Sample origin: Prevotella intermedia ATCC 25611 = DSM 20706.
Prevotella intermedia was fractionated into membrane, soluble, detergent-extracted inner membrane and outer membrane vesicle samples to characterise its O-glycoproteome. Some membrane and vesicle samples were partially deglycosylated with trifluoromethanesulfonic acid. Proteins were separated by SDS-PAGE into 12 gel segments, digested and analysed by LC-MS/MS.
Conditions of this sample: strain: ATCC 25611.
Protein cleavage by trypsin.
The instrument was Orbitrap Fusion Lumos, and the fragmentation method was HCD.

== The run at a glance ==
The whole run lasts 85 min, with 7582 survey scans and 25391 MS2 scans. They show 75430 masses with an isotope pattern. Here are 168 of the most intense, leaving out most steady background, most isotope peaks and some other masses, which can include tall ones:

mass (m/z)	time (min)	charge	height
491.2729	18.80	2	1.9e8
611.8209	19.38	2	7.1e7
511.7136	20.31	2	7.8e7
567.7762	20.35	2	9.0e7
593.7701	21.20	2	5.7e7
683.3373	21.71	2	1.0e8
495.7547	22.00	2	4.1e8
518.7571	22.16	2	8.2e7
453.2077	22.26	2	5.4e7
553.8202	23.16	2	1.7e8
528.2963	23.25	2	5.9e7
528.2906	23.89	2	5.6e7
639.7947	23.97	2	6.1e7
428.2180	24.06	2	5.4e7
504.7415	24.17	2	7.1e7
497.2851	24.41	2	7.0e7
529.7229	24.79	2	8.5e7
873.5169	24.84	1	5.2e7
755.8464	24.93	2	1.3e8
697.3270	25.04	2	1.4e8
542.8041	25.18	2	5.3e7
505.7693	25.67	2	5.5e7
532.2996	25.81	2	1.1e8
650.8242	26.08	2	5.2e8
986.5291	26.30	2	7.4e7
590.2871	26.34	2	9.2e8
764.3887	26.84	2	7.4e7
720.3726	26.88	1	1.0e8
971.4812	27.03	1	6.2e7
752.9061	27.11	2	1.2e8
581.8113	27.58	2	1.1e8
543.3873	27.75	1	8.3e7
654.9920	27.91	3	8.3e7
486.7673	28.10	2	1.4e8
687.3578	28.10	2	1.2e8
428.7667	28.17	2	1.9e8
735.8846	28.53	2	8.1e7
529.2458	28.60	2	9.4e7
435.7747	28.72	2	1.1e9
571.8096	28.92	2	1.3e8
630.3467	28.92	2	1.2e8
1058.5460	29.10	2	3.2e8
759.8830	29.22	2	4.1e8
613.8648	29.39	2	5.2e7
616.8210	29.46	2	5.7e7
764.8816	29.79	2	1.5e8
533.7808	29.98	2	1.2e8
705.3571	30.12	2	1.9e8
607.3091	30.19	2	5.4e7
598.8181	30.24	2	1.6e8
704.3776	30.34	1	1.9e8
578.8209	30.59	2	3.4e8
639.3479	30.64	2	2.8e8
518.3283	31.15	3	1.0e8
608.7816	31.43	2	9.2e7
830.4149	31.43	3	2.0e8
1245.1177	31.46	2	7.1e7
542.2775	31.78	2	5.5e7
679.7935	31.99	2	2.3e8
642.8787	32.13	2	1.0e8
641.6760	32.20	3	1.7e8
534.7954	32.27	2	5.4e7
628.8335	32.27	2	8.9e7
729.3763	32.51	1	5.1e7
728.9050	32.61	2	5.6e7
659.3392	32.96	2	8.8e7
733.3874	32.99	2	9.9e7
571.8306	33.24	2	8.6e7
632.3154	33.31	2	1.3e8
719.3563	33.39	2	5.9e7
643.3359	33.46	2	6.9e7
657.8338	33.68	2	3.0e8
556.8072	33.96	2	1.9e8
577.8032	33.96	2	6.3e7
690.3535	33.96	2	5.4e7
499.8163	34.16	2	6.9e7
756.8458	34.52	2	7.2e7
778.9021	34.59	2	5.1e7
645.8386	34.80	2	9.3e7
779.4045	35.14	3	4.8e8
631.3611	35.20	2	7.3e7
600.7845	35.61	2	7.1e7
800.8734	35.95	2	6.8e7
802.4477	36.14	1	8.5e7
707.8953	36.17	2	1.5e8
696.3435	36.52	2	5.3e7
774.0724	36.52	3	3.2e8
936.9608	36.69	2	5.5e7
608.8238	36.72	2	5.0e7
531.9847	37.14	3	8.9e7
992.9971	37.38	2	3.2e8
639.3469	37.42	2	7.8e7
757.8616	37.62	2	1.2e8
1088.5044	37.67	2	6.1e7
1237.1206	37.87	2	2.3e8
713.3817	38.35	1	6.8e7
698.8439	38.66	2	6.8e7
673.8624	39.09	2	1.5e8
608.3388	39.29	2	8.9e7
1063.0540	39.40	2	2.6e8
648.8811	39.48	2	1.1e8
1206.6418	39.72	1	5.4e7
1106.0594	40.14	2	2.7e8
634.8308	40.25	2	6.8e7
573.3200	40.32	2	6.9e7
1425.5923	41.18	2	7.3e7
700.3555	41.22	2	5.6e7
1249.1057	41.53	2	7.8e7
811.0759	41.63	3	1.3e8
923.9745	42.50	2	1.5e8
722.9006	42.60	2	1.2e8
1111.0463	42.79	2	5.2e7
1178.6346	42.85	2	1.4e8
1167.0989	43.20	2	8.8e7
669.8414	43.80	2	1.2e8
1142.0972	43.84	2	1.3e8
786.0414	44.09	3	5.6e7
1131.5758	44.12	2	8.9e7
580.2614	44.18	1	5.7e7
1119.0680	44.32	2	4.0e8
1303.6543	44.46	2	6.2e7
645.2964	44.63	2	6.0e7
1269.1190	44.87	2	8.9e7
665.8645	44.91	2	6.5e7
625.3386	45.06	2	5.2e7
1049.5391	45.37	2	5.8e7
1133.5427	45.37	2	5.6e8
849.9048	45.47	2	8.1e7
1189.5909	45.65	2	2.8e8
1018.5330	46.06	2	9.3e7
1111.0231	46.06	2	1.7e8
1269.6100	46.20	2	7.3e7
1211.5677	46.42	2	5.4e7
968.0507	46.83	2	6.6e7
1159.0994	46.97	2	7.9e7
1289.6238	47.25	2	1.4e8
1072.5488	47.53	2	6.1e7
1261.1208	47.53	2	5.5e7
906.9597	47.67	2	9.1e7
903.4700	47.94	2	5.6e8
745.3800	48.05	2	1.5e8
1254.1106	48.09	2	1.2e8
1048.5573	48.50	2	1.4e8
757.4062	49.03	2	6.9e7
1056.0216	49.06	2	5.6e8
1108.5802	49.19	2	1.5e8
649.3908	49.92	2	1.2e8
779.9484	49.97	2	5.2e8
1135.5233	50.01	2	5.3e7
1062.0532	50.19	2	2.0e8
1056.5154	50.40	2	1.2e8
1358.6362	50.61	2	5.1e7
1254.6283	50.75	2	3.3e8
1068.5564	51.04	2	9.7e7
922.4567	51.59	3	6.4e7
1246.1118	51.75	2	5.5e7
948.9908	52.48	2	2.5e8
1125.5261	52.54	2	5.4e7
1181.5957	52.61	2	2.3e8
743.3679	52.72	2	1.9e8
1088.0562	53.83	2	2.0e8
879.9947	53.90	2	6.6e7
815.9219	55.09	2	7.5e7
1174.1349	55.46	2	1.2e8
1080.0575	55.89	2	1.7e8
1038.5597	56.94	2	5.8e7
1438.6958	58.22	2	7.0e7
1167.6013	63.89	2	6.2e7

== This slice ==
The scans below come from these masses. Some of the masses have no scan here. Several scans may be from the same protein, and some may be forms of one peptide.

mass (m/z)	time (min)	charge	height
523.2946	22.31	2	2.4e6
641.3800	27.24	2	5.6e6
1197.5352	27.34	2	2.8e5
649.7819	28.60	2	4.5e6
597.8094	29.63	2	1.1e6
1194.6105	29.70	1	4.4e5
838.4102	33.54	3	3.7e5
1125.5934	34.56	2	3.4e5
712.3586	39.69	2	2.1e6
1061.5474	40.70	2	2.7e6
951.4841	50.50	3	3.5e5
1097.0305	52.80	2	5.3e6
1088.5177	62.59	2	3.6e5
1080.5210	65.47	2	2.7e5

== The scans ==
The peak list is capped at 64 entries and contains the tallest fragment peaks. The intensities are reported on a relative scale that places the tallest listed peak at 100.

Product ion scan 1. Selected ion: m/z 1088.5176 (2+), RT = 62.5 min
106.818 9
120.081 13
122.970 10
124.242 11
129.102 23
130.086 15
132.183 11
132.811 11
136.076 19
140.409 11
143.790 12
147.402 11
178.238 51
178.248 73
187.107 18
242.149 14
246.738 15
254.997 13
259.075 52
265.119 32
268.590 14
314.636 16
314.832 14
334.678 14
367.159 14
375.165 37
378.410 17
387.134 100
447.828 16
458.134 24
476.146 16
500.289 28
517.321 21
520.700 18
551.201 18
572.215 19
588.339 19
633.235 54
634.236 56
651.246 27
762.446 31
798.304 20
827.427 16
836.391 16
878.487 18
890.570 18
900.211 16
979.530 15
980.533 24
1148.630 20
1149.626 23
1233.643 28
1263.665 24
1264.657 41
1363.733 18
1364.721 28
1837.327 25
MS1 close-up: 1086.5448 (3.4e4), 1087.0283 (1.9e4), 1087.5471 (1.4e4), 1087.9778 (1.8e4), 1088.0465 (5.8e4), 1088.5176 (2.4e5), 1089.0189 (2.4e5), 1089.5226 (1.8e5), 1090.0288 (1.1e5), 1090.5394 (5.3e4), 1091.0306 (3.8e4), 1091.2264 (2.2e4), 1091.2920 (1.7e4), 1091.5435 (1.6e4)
Peak identities:
120.081: immonium F
129.102: y1-H2O
130.086: y1-NH3
136.076: immonium Y
259.075: b2
387.134: b3
633.235: b5-H2O
651.246: b5
762.446: y6
1148.630: y10
1149.626: y10 isotope
1263.665: y11
Candidate: [Gln->pyro-Glu]-QM[Oxidation]QYTYVDGLTDFVQQLK (fairly confident)

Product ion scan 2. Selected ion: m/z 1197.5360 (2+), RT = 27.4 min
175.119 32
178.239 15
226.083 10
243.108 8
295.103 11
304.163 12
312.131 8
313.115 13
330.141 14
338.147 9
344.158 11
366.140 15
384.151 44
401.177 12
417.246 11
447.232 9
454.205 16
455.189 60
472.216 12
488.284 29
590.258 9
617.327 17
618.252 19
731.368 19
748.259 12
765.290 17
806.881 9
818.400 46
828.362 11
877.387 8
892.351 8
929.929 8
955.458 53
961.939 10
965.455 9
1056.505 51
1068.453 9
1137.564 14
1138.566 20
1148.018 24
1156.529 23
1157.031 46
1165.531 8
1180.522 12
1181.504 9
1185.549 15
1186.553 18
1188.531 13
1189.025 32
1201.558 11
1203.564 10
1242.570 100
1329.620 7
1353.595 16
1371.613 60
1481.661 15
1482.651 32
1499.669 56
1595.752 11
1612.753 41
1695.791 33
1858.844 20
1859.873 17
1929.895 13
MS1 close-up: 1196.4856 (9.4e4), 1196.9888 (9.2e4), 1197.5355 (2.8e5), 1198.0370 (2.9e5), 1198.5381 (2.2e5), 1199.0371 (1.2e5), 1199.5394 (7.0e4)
Peak identities:
175.119: y1
226.083: b2-NH3
243.108: b2
304.163: y2
312.131: b3-H2O
313.115: b3-NH3
330.141: b3
344.158: int. NSAA
384.151: b4-NH3
401.177: b4
417.246: y3
454.205: b5-H2O
455.189: b5-NH3
472.216: b5
488.284: y4
617.327: y5
618.252: b6-NH3
731.368: y6
765.290: b7-NH3
806.881: y14²⁺
818.400: y7
877.387: b8-H2O
929.929: y16-CH4SO²⁺
955.458: y8
961.939: y16²⁺
1056.505: y9
1165.531: precursor-CH4SO²⁺
1185.549: y10
1186.553: y10 isotope
1188.531: precursor-H2O²⁺
1189.025: precursor-NH3²⁺
1242.570: y11
1353.595: y12-H2O
1371.613: y12
1481.661: y13-H2O
1482.651: y13-NH3
1499.669: y13
1612.753: y14
1695.791: y15-CH4SO
1858.844: y16-CH4SO
1929.895: y17-CH4SO
Candidate: QNSAAYM[Oxidation]LQEGETHSNEALER (confident)

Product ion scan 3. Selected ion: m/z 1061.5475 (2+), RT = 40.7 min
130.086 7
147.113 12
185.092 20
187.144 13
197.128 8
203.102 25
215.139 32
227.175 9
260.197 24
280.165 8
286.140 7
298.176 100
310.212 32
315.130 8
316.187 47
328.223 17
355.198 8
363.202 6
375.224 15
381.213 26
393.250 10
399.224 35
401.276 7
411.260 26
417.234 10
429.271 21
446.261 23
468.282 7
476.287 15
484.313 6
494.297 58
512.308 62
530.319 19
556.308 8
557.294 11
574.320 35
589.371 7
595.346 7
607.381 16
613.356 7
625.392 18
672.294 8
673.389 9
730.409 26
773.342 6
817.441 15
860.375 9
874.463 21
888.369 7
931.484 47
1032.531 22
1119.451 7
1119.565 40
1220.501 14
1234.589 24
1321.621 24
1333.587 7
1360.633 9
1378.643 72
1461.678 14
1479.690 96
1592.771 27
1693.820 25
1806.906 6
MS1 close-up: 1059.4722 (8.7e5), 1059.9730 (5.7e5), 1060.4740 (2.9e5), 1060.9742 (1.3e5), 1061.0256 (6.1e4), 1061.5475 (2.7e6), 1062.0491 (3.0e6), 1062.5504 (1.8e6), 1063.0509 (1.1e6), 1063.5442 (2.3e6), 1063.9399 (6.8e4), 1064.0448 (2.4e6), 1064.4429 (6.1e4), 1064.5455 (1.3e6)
Peak identities:
130.086: y1-NH3
147.113: y1
185.092: b2-H2O
187.144: int. TI-CO
197.128: int. TI-H2O
203.102: b2
215.139: int. TI
227.175: int. IL
260.197: y2
298.176: b3-H2O
310.212: int. TIL-H2O
315.130: int. QAD
316.187: b3
328.223: int. TIL
375.224: y3
401.276: a4
411.260: b4-H2O
429.271: b4
446.261: y4
512.308: b5-H2O
530.319: b5
556.308: y5-H2O
557.294: y5-NH3
574.320: y5
625.392: b6-H2O
673.389: y6
730.409: y7
817.441: y8
874.463: y9
931.484: y10
1032.531: y11
1119.565: y12
1234.589: y13
1321.621: y14
1360.633: y15-H2O
1378.643: y15
1461.678: y16-H2O
1479.690: y16
1592.771: y17
1693.820: y18
1806.906: y19
Candidate: TTILTITGSDSTGGSGVQADIK (confident)

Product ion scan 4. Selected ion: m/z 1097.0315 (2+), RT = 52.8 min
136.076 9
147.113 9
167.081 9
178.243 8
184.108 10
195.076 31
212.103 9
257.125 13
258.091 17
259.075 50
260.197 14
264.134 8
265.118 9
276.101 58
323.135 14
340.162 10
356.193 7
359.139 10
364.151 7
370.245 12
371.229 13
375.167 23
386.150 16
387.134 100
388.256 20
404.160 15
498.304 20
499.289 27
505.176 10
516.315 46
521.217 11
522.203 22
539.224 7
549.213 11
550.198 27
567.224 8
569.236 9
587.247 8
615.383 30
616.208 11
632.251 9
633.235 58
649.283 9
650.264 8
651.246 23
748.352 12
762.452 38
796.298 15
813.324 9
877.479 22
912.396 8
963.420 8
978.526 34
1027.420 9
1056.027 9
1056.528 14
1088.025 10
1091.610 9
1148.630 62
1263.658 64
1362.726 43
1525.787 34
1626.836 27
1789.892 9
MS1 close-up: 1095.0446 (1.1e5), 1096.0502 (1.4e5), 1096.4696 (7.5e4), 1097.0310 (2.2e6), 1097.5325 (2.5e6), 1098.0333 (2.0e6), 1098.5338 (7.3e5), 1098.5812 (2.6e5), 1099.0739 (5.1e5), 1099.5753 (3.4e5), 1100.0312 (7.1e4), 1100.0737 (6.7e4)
Relative to scan 1, this peptide measures about 17.03 Da heavier. Recurring here: that scan's y6, y10 and y11. Moved by the same mass: scan 1's b2 to 276.101, b3 to 404.160.
Peak identities:
136.076: immonium Y
147.113: y1
212.103: b2-CH4SO
257.125: int. QQ
258.091: b2-H2O
259.075: b2-NH3
260.197: y2
265.118: int. YT
276.101: b2
340.162: b3-CH4SO
356.193: int. VQQ
364.151: int. TDF
370.245: y3-H2O
371.229: y3-NH3
386.150: b3-H2O
387.134: b3-NH3
388.256: y3
404.160: b3
498.304: y4-H2O
499.289: y4-NH3
516.315: y4
549.213: b4-H2O
550.198: b4-NH3
567.224: b4
615.383: y5
650.264: b5-H2O
651.246: b5-NH3
762.452: y6
813.324: b6-H2O
877.479: y7
912.396: b7-H2O
978.526: y8
1027.420: b8-H2O
1088.025: precursor-H2O²⁺
1091.610: y9
1148.630: y10
1263.658: y11
1362.726: y12
1525.787: y13
1626.836: y14
1789.892: y15
Candidate: QM[Oxidation]QYTYVDGLTDFVQQLK (confident)

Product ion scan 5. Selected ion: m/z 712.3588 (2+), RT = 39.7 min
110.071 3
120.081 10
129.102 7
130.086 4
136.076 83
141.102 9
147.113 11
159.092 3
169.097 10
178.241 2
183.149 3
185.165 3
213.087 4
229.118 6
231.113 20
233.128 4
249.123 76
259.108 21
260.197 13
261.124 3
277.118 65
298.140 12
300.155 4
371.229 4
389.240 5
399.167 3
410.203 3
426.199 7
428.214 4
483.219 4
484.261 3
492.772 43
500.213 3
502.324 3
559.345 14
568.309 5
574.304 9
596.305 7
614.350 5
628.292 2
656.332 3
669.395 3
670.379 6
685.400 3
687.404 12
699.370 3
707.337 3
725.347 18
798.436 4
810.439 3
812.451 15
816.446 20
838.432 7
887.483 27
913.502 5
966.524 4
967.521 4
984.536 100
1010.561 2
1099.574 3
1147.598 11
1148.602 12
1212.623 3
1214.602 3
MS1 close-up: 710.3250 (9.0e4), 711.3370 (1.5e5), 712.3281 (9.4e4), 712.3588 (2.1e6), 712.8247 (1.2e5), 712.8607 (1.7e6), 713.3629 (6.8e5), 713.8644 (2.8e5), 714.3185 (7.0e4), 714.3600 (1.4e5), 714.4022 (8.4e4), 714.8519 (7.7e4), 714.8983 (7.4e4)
Peak identities:
120.081: immonium F
129.102: y1-H2O
130.086: y1-NH3
136.076: immonium Y
141.102: int. PA-CO
147.113: y1
169.097: int. PA
233.128: int. YP-CO
249.123: a2
259.108: b2-H2O
260.197: y2
261.124: int. YP
277.118: b2
298.140: int. PAE
300.155: int. GLE
371.229: y3-H2O
389.240: y3
426.199: int. PAEQ
428.214: int. EQGL
483.219: int. PAEQG
484.261: y9-NH3²⁺
492.772: y9²⁺
502.324: y4
559.345: y5
574.304: y10²⁺
596.305: int. PAEQGL
669.395: y6-H2O
670.379: y6-NH3
687.404: y6
798.436: y7-H2O
816.446: y7
887.483: y8
966.524: y9-H2O
967.521: y9-H2O isotope
984.536: y9
1147.598: y10
1148.602: y10 isotope
Candidate: EFYPAEQGLELK (confident)

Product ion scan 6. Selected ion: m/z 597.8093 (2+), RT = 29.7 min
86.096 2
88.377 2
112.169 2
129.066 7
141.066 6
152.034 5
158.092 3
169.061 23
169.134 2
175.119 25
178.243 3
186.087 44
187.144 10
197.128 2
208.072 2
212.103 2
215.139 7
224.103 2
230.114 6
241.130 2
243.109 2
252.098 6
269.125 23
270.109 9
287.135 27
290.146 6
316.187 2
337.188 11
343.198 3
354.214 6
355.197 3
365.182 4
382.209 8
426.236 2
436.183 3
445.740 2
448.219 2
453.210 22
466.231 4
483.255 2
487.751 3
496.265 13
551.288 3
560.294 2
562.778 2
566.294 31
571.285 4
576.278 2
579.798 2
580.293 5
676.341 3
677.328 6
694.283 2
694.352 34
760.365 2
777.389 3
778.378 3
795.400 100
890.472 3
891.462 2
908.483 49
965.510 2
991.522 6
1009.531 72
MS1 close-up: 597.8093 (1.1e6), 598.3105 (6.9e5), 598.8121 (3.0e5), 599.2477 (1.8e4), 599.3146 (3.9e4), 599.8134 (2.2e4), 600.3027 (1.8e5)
Peak identities:
86.096: immonium L/I
158.092: a2
169.061: b2-NH3
175.119: y1
186.087: b2
187.144: int. TL-CO
197.128: int. TL-H2O
212.103: int. QT-H2O
215.139: int. TL
230.114: int. QT
269.125: b3-H2O
270.109: b3-NH3
287.135: b3
290.146: y2
316.187: int. TLT
343.198: int. QTL
382.209: b4-H2O
436.183: y3-NH3
445.740: y7-H2O²⁺
453.210: y3
483.255: b5-H2O
496.265: y8-H2O²⁺
560.294: y9-H2O²⁺
566.294: y4
676.341: y5-H2O
677.328: y5-NH3
694.352: y5
777.389: y6-H2O
778.378: y6-NH3
795.400: y6
890.472: y7-H2O
891.462: y7-NH3
908.483: y7
991.522: y8-H2O
1009.531: y8
Candidate: GQTLTQIYDR (confident)

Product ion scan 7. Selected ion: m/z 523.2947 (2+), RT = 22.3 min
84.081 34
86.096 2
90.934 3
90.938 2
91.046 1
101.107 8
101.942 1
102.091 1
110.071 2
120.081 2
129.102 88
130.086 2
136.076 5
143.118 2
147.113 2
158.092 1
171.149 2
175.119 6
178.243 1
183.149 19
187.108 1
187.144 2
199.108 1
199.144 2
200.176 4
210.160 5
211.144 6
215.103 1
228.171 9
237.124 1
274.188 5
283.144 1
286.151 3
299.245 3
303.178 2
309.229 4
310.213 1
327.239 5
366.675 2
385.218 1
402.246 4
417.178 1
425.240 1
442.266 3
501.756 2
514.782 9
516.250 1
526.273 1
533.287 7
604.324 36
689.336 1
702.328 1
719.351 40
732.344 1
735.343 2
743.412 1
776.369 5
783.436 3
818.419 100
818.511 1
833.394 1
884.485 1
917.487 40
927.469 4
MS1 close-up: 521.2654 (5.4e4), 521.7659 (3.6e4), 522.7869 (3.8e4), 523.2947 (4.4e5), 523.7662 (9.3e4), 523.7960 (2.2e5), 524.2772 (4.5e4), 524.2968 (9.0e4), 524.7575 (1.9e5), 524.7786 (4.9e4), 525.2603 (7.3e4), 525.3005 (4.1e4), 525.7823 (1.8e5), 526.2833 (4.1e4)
Peak identities:
84.081: immonium K-NH3
101.107: a1
158.092: y1-NH3
171.149: int. VV-CO
175.119: y1
187.108: int. VD-CO
199.144: int. VV
200.176: a2
210.160: b2-H2O
211.144: b2-NH3
215.103: int. VD
228.171: b2
286.151: y2-NH3
299.245: a3
303.178: y2
309.229: b3-H2O
310.213: b3-NH3
327.239: b3
385.218: y3-NH3
402.246: y3
417.178: int. VDAM
425.240: b4-NH3
442.266: b4
514.782: precursor-NH3²⁺
533.287: y4
604.324: y5
702.328: y6-NH3
719.351: y6
743.412: b7
818.419: y7
917.487: y8
Candidate: KVVDAMVQR (confident)

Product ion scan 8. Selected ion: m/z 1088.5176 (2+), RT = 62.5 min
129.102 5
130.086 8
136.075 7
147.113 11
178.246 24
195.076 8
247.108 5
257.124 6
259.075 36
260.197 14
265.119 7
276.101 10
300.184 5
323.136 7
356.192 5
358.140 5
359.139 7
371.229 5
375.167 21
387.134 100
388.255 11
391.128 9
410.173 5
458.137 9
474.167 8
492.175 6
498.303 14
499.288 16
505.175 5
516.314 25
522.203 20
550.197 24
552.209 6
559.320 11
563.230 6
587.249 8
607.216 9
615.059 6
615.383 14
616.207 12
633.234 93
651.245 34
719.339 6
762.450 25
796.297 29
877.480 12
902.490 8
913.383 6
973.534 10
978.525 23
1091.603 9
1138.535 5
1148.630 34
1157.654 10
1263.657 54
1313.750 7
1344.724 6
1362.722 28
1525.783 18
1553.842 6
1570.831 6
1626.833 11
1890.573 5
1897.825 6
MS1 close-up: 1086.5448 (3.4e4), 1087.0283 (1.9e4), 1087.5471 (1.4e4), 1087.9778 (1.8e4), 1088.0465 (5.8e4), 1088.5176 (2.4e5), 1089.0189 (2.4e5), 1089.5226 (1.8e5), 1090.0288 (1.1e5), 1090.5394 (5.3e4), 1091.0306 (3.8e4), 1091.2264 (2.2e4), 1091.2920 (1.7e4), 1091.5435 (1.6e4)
Same precursor as scan 1 and at about the same time. Shared peaks include that scan's b2, b3, b5, y6, y10 and y11.
Peak identities:
129.102: y1-H2O
130.086: y1-NH3
136.075: immonium Y
147.113: y1
195.076: b2-CH4SO
247.108: int. YT-H2O
257.124: int. QQ
259.075: b2
260.197: y2
265.119: int. YT
276.101: int. M[Oxidation]Q
323.136: b3-CH4SO
356.192: int. VQQ
359.139: a3
371.229: y3-NH3
387.134: b3
388.255: y3
498.303: y4-H2O
499.288: y4-NH3
516.314: y4
522.203: a4
550.197: b4
587.249: b5-CH4SO
615.383: y5
633.234: b5-H2O
651.245: b5
762.450: y6
796.297: b6-H2O
877.480: y7
913.383: b7
978.525: y8
1091.603: y9
1148.630: y10
1263.657: y11
1344.724: y12-H2O
1362.722: y12
1525.783: y13
1626.833: y14
Candidate: [Gln->pyro-Glu]-QM[Oxidation]QYTYVDGLTDFVQQLK (confident)

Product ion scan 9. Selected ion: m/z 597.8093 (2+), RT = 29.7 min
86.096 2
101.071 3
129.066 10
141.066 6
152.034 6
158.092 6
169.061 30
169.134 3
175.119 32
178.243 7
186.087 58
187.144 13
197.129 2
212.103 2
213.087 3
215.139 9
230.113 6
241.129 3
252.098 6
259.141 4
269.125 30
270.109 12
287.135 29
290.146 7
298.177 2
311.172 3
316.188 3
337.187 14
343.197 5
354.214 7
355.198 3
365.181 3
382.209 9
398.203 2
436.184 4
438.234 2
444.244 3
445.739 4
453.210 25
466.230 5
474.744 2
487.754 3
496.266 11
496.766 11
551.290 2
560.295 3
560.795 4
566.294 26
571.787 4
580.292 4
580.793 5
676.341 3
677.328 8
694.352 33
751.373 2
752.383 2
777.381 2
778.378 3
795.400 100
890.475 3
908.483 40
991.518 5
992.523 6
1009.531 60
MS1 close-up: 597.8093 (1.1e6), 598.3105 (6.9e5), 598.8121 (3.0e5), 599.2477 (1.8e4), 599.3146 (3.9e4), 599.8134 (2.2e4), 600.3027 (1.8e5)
The same precursor as scan 6 and at about the same time. Recurring here: scan 6's y1, y2, y3, y4, y5, y6, y7 and y8.
Peak identities:
86.096: immonium L/I
101.071: immonium Q
158.092: a2
169.061: b2-NH3
175.119: y1
186.087: b2
187.144: int. TL-CO
197.129: int. TL-H2O
212.103: int. QT-H2O
215.139: int. TL
230.113: int. QT
259.141: a3
269.125: b3-H2O
270.109: b3-NH3
287.135: b3
290.146: y2
298.177: int. TLT-H2O
316.188: int. TLT
343.197: int. QTL
382.209: b4-H2O
398.203: y6²⁺
436.184: y3-NH3
444.244: int. QTLT
445.739: y7-H2O²⁺
453.210: y3
496.266: y8-H2O²⁺
496.766: y8-H2O²⁺ isotope
560.295: y9-H2O²⁺
560.795: y9-H2O²⁺ isotope
566.294: y4
676.341: y5-H2O
677.328: y5-NH3
694.352: y5
778.378: y6-NH3
795.400: y6
890.475: y7-H2O
908.483: y7
991.518: y8-H2O
992.523: y8-H2O isotope
1009.531: y8
Candidate: GQTLTQIYDR (confident)

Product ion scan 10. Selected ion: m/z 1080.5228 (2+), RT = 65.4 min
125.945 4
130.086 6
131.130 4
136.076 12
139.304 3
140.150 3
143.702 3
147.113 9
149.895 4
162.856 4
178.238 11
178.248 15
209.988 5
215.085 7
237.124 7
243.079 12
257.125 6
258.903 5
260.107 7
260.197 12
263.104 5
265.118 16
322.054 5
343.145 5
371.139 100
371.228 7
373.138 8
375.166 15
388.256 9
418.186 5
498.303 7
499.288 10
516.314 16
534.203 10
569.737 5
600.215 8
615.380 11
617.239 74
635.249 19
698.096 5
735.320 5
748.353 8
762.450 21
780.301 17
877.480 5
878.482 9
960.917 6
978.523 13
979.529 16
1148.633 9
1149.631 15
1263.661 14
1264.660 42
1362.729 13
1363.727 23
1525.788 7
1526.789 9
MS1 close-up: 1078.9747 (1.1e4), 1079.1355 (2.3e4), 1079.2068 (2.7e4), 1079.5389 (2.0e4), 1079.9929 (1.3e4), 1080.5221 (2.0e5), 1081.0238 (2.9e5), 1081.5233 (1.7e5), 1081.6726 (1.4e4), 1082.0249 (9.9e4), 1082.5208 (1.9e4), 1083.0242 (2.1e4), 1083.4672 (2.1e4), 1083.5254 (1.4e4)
Against scan 1, this peptide measures about 15.99 Da lighter. Recurring here: that scan's y6, y10 and y11. Moved by the same mass: that scan's b2 to 243.079, b3 to 371.139, b5 to 635.249.
Peak identities:
130.086: y1-NH3
136.076: immonium Y
147.113: y1
215.085: a2
237.124: int. YT-CO
243.079: b2
257.125: int. QQ
260.107: int. MQ
260.197: y2
263.104: int. DF
265.118: int. YT
343.145: a3
371.139: b3
371.228: y3-NH3
388.256: y3
498.303: y4-H2O
499.288: y4-NH3
516.314: y4
534.203: b4
615.380: y5
617.239: b5-H2O
635.249: b5
762.450: y6
780.301: b6-H2O
877.480: y7
978.523: y8
1148.633: y10
1263.661: y11
1362.729: y12
1525.788: y13
1526.789: y13 isotope
Candidate: [Gln->pyro-Glu]-QMQYTYVDGLTDFVQQLK (confident)

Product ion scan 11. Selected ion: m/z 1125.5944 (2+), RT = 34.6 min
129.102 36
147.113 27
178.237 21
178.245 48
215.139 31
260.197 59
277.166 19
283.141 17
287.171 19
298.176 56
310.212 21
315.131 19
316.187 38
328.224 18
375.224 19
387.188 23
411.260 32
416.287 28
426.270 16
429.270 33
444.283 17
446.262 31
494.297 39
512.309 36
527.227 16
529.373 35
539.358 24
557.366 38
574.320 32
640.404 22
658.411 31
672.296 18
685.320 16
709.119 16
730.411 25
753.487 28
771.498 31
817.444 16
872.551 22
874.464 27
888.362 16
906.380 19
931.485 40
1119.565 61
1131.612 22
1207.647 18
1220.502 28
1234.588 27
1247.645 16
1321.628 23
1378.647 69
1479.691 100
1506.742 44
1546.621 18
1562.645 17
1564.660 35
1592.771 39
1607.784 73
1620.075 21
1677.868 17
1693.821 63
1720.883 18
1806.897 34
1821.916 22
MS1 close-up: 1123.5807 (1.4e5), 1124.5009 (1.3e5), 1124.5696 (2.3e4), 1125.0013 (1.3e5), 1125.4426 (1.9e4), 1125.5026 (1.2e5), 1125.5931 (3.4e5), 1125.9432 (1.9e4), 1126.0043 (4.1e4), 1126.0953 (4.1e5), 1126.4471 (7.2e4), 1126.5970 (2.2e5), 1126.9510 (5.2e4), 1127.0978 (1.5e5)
Relative to scan 3, this peptide measures about 128.09 Da heavier. Shared peaks include scan 3's y12, y13, y14, y15, y16, y17, y18 and y19. Moved by the same mass: scan 3's b3 to 444.283 (b4 here), b4 to 557.366 (b5 here), b5 to 658.411 (b6 here).
Peak identities:
129.102: y1-H2O
147.113: y1
215.139: int. TI
260.197: y2
298.176: int. TTI-H2O
310.212: int. TIL-H2O
315.131: int. QAD
316.187: int. TTI
328.224: int. TIL
375.224: y3
416.287: a4
426.270: b4-H2O
429.270: int. TTIL
444.283: b4
446.262: y4
529.373: a5
539.358: b5-H2O
557.366: b5
574.320: y5
640.404: b6-H2O
658.411: b6
730.411: y7
753.487: b7-H2O
771.498: b7
817.444: y8
872.551: b8
874.464: y9
931.485: y10
1119.565: y12
1234.588: y13
1321.628: y14
1378.647: y15
1479.691: y16
1592.771: y17
1693.821: y18
1806.897: y19
Candidate: KTTILTITGSDSTGGSGVQADIK (confident)

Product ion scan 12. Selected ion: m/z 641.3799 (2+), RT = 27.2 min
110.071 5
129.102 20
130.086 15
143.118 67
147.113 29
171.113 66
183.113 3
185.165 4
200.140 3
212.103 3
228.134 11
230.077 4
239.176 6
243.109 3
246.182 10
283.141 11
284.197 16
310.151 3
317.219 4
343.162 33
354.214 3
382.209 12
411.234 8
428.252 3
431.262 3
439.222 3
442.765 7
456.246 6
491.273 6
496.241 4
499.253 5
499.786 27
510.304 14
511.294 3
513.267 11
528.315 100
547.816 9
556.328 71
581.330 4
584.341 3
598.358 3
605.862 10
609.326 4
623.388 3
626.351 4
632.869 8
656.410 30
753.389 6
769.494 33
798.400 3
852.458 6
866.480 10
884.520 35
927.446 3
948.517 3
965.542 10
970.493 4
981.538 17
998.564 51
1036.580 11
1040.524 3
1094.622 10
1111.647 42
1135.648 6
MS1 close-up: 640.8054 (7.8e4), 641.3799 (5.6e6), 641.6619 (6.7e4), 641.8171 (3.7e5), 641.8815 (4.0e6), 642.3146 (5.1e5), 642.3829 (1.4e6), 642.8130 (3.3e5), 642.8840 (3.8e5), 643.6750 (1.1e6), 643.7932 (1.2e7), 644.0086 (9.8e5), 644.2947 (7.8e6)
Peak identities:
129.102: y1-H2O
130.086: y1-NH3
143.118: a2
147.113: y1
171.113: b2
200.140: int. LN-CO
212.103: int. PN
228.134: int. LN
230.077: int. ND
246.182: y2
283.141: int. PNA
284.197: b3
317.219: y3
343.162: int. LND
382.209: int. PNAV
411.234: int. KPNA
431.262: y4
442.765: y8²⁺
456.246: int. LNDL
491.273: y9-NH3²⁺
496.241: b5-NH3
499.786: y9²⁺
513.267: b5
528.315: y5
547.816: y10-NH3²⁺
556.328: y10²⁺
598.358: a6
605.862: y11²⁺
609.326: b6-NH3
626.351: b6
632.869: precursor-NH3²⁺
656.410: y6
769.494: y7
884.520: y8
948.517: b9-NH3
965.542: b9
981.538: y9-NH3
998.564: y9
1036.580: b10
1094.622: y10-NH3
1111.647: y10
1135.648: b11
Candidate: AVLNDLKPNAVK (confident)

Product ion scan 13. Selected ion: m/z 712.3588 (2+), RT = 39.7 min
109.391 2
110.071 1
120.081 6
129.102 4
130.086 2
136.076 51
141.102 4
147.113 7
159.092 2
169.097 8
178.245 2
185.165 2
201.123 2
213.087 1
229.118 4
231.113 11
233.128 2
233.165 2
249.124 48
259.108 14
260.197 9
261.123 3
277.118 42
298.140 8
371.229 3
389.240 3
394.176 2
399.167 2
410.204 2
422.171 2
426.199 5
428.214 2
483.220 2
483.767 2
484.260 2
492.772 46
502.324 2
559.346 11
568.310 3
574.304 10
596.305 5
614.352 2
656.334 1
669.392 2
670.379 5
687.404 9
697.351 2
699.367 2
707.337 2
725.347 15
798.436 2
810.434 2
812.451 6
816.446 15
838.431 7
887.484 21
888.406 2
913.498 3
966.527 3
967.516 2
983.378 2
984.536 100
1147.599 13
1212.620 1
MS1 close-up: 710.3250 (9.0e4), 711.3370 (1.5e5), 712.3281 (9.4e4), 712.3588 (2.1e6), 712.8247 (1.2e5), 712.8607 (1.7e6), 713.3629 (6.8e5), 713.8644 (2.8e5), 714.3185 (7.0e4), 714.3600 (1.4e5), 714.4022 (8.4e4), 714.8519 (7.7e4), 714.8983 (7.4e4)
Same precursor as scan 5 and at about the same time. Recurring here: scan 5's y5, y6, y7, y8, y9, y9²⁺, y10 and y10²⁺.
Peak identities:
120.081: immonium F
129.102: y1-H2O
130.086: y1-NH3
136.076: immonium Y
141.102: int. PA-CO
147.113: y1
169.097: int. PA
233.128: int. YP-CO
249.124: a2
259.108: b2-H2O
260.197: y2
261.123: int. YP
277.118: b2
298.140: int. PAE
371.229: y3-H2O
389.240: y3
422.171: b3-H2O
426.199: int. PAEQ
428.214: int. EQGL
483.220: int. PAEQG
483.767: y9-H2O²⁺
484.260: y9-NH3²⁺
492.772: y9²⁺
502.324: y4
559.346: y5
574.304: y10²⁺
596.305: int. PAEQGL
669.392: y6-H2O
670.379: y6-NH3
687.404: y6
798.436: y7-H2O
816.446: y7
887.484: y8
966.527: y9-H2O
967.516: y9-NH3
984.536: y9
1147.599: y10
Candidate: EFYPAEQGLELK (confident)

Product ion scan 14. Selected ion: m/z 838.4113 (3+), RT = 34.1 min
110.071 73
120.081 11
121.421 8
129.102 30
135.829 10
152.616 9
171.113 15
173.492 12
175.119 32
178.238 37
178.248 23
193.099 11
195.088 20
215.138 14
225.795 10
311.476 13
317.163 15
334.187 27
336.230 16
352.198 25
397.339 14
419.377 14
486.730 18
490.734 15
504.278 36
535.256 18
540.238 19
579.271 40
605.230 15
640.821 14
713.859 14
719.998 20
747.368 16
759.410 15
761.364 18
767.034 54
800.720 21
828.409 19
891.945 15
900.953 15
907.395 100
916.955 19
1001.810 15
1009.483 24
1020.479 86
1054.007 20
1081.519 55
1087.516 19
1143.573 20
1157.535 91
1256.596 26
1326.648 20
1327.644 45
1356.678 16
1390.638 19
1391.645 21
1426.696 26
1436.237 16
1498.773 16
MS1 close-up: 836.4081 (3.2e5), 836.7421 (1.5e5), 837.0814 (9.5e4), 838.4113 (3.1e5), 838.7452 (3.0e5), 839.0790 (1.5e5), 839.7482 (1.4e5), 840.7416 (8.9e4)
Peak identities:
110.071: immonium H
120.081: immonium F
171.113: int. AV
175.119: y1
195.088: int. HG
215.138: b2
334.187: b3-H2O
352.198: b3
504.278: y4
535.256: b6-H2O
579.271: y10²⁺
713.859: y13²⁺
747.368: y7
767.034: y23³⁺
800.720: y24³⁺
828.409: b9
907.395: y8
916.955: y17²⁺
1009.483: y20²⁺
1020.479: y9
1081.519: y22²⁺
1087.516: b12
1157.535: y10
1256.596: y11
1327.644: y12
1356.678: b15
1426.696: y13
Candidate: ITHGSGGAFTSAVAVHLC[Carbamidomethyl]AGDTVER (confident)

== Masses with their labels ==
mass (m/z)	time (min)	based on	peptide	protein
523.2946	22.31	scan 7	KVVDAMVQR	hydroxymethylpyrimidine kinase (A0AAD1BI48)
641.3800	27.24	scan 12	AVLNDLKPNAVK	hydroxymethylpyrimidine kinase (A0AAD1BI48)
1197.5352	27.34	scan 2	QNSAAYM[Oxidation]LQEGETHSNEALER	hydroxymethylpyrimidine kinase (A0AAD1BI48)
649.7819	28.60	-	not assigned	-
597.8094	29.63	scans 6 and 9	GQTLTQIYDR	Phosphatase (A0A2D3LAB3)
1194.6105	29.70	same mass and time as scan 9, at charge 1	GQTLTQIYDR	Phosphatase (A0A2D3LAB3)
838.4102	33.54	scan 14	ITHGSGGAFTSAVAVHLC[Carbamidomethyl]AGDTVER	hydroxymethylpyrimidine kinase (A0AAD1BI48)
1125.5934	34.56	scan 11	KTTILTITGSDSTGGSGVQADIK	hydroxymethylpyrimidine kinase (A0AAD1BI48)
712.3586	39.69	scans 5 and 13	EFYPAEQGLELK	Phosphatase (A0A2D3LAB3)
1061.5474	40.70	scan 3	TTILTITGSDSTGGSGVQADIK	hydroxymethylpyrimidine kinase (A0AAD1BI48)
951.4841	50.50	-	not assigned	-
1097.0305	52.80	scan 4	QM[Oxidation]QYTYVDGLTDFVQQLK	a variant or close relative of Phosphatase (A0A2D3LAB3)
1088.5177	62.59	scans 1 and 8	[Gln->pyro-Glu]-QM[Oxidation]QYTYVDGLTDFVQQLK	a variant or close relative of Phosphatase (A0A2D3LAB3)
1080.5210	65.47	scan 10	[Gln->pyro-Glu]-QMQYTYVDGLTDFVQQLK	a variant or close relative of Phosphatase (A0A2D3LAB3)

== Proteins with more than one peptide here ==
- Scans 1, 4, 5, 6, 8, 9, 10 and 13: 3 peptides of Phosphatase (CTM62_12115, A0A2D3LAB3) or of its close relatives.
- Scans 2, 3, 7, 11, 12 and 14: 6 peptides of hydroxymethylpyrimidine kinase (PI172_0029, A0AAD1BI48). These scans cover residues 13-35, 76-87, 130-138, 150-170 and 219-243 of its 395 residues.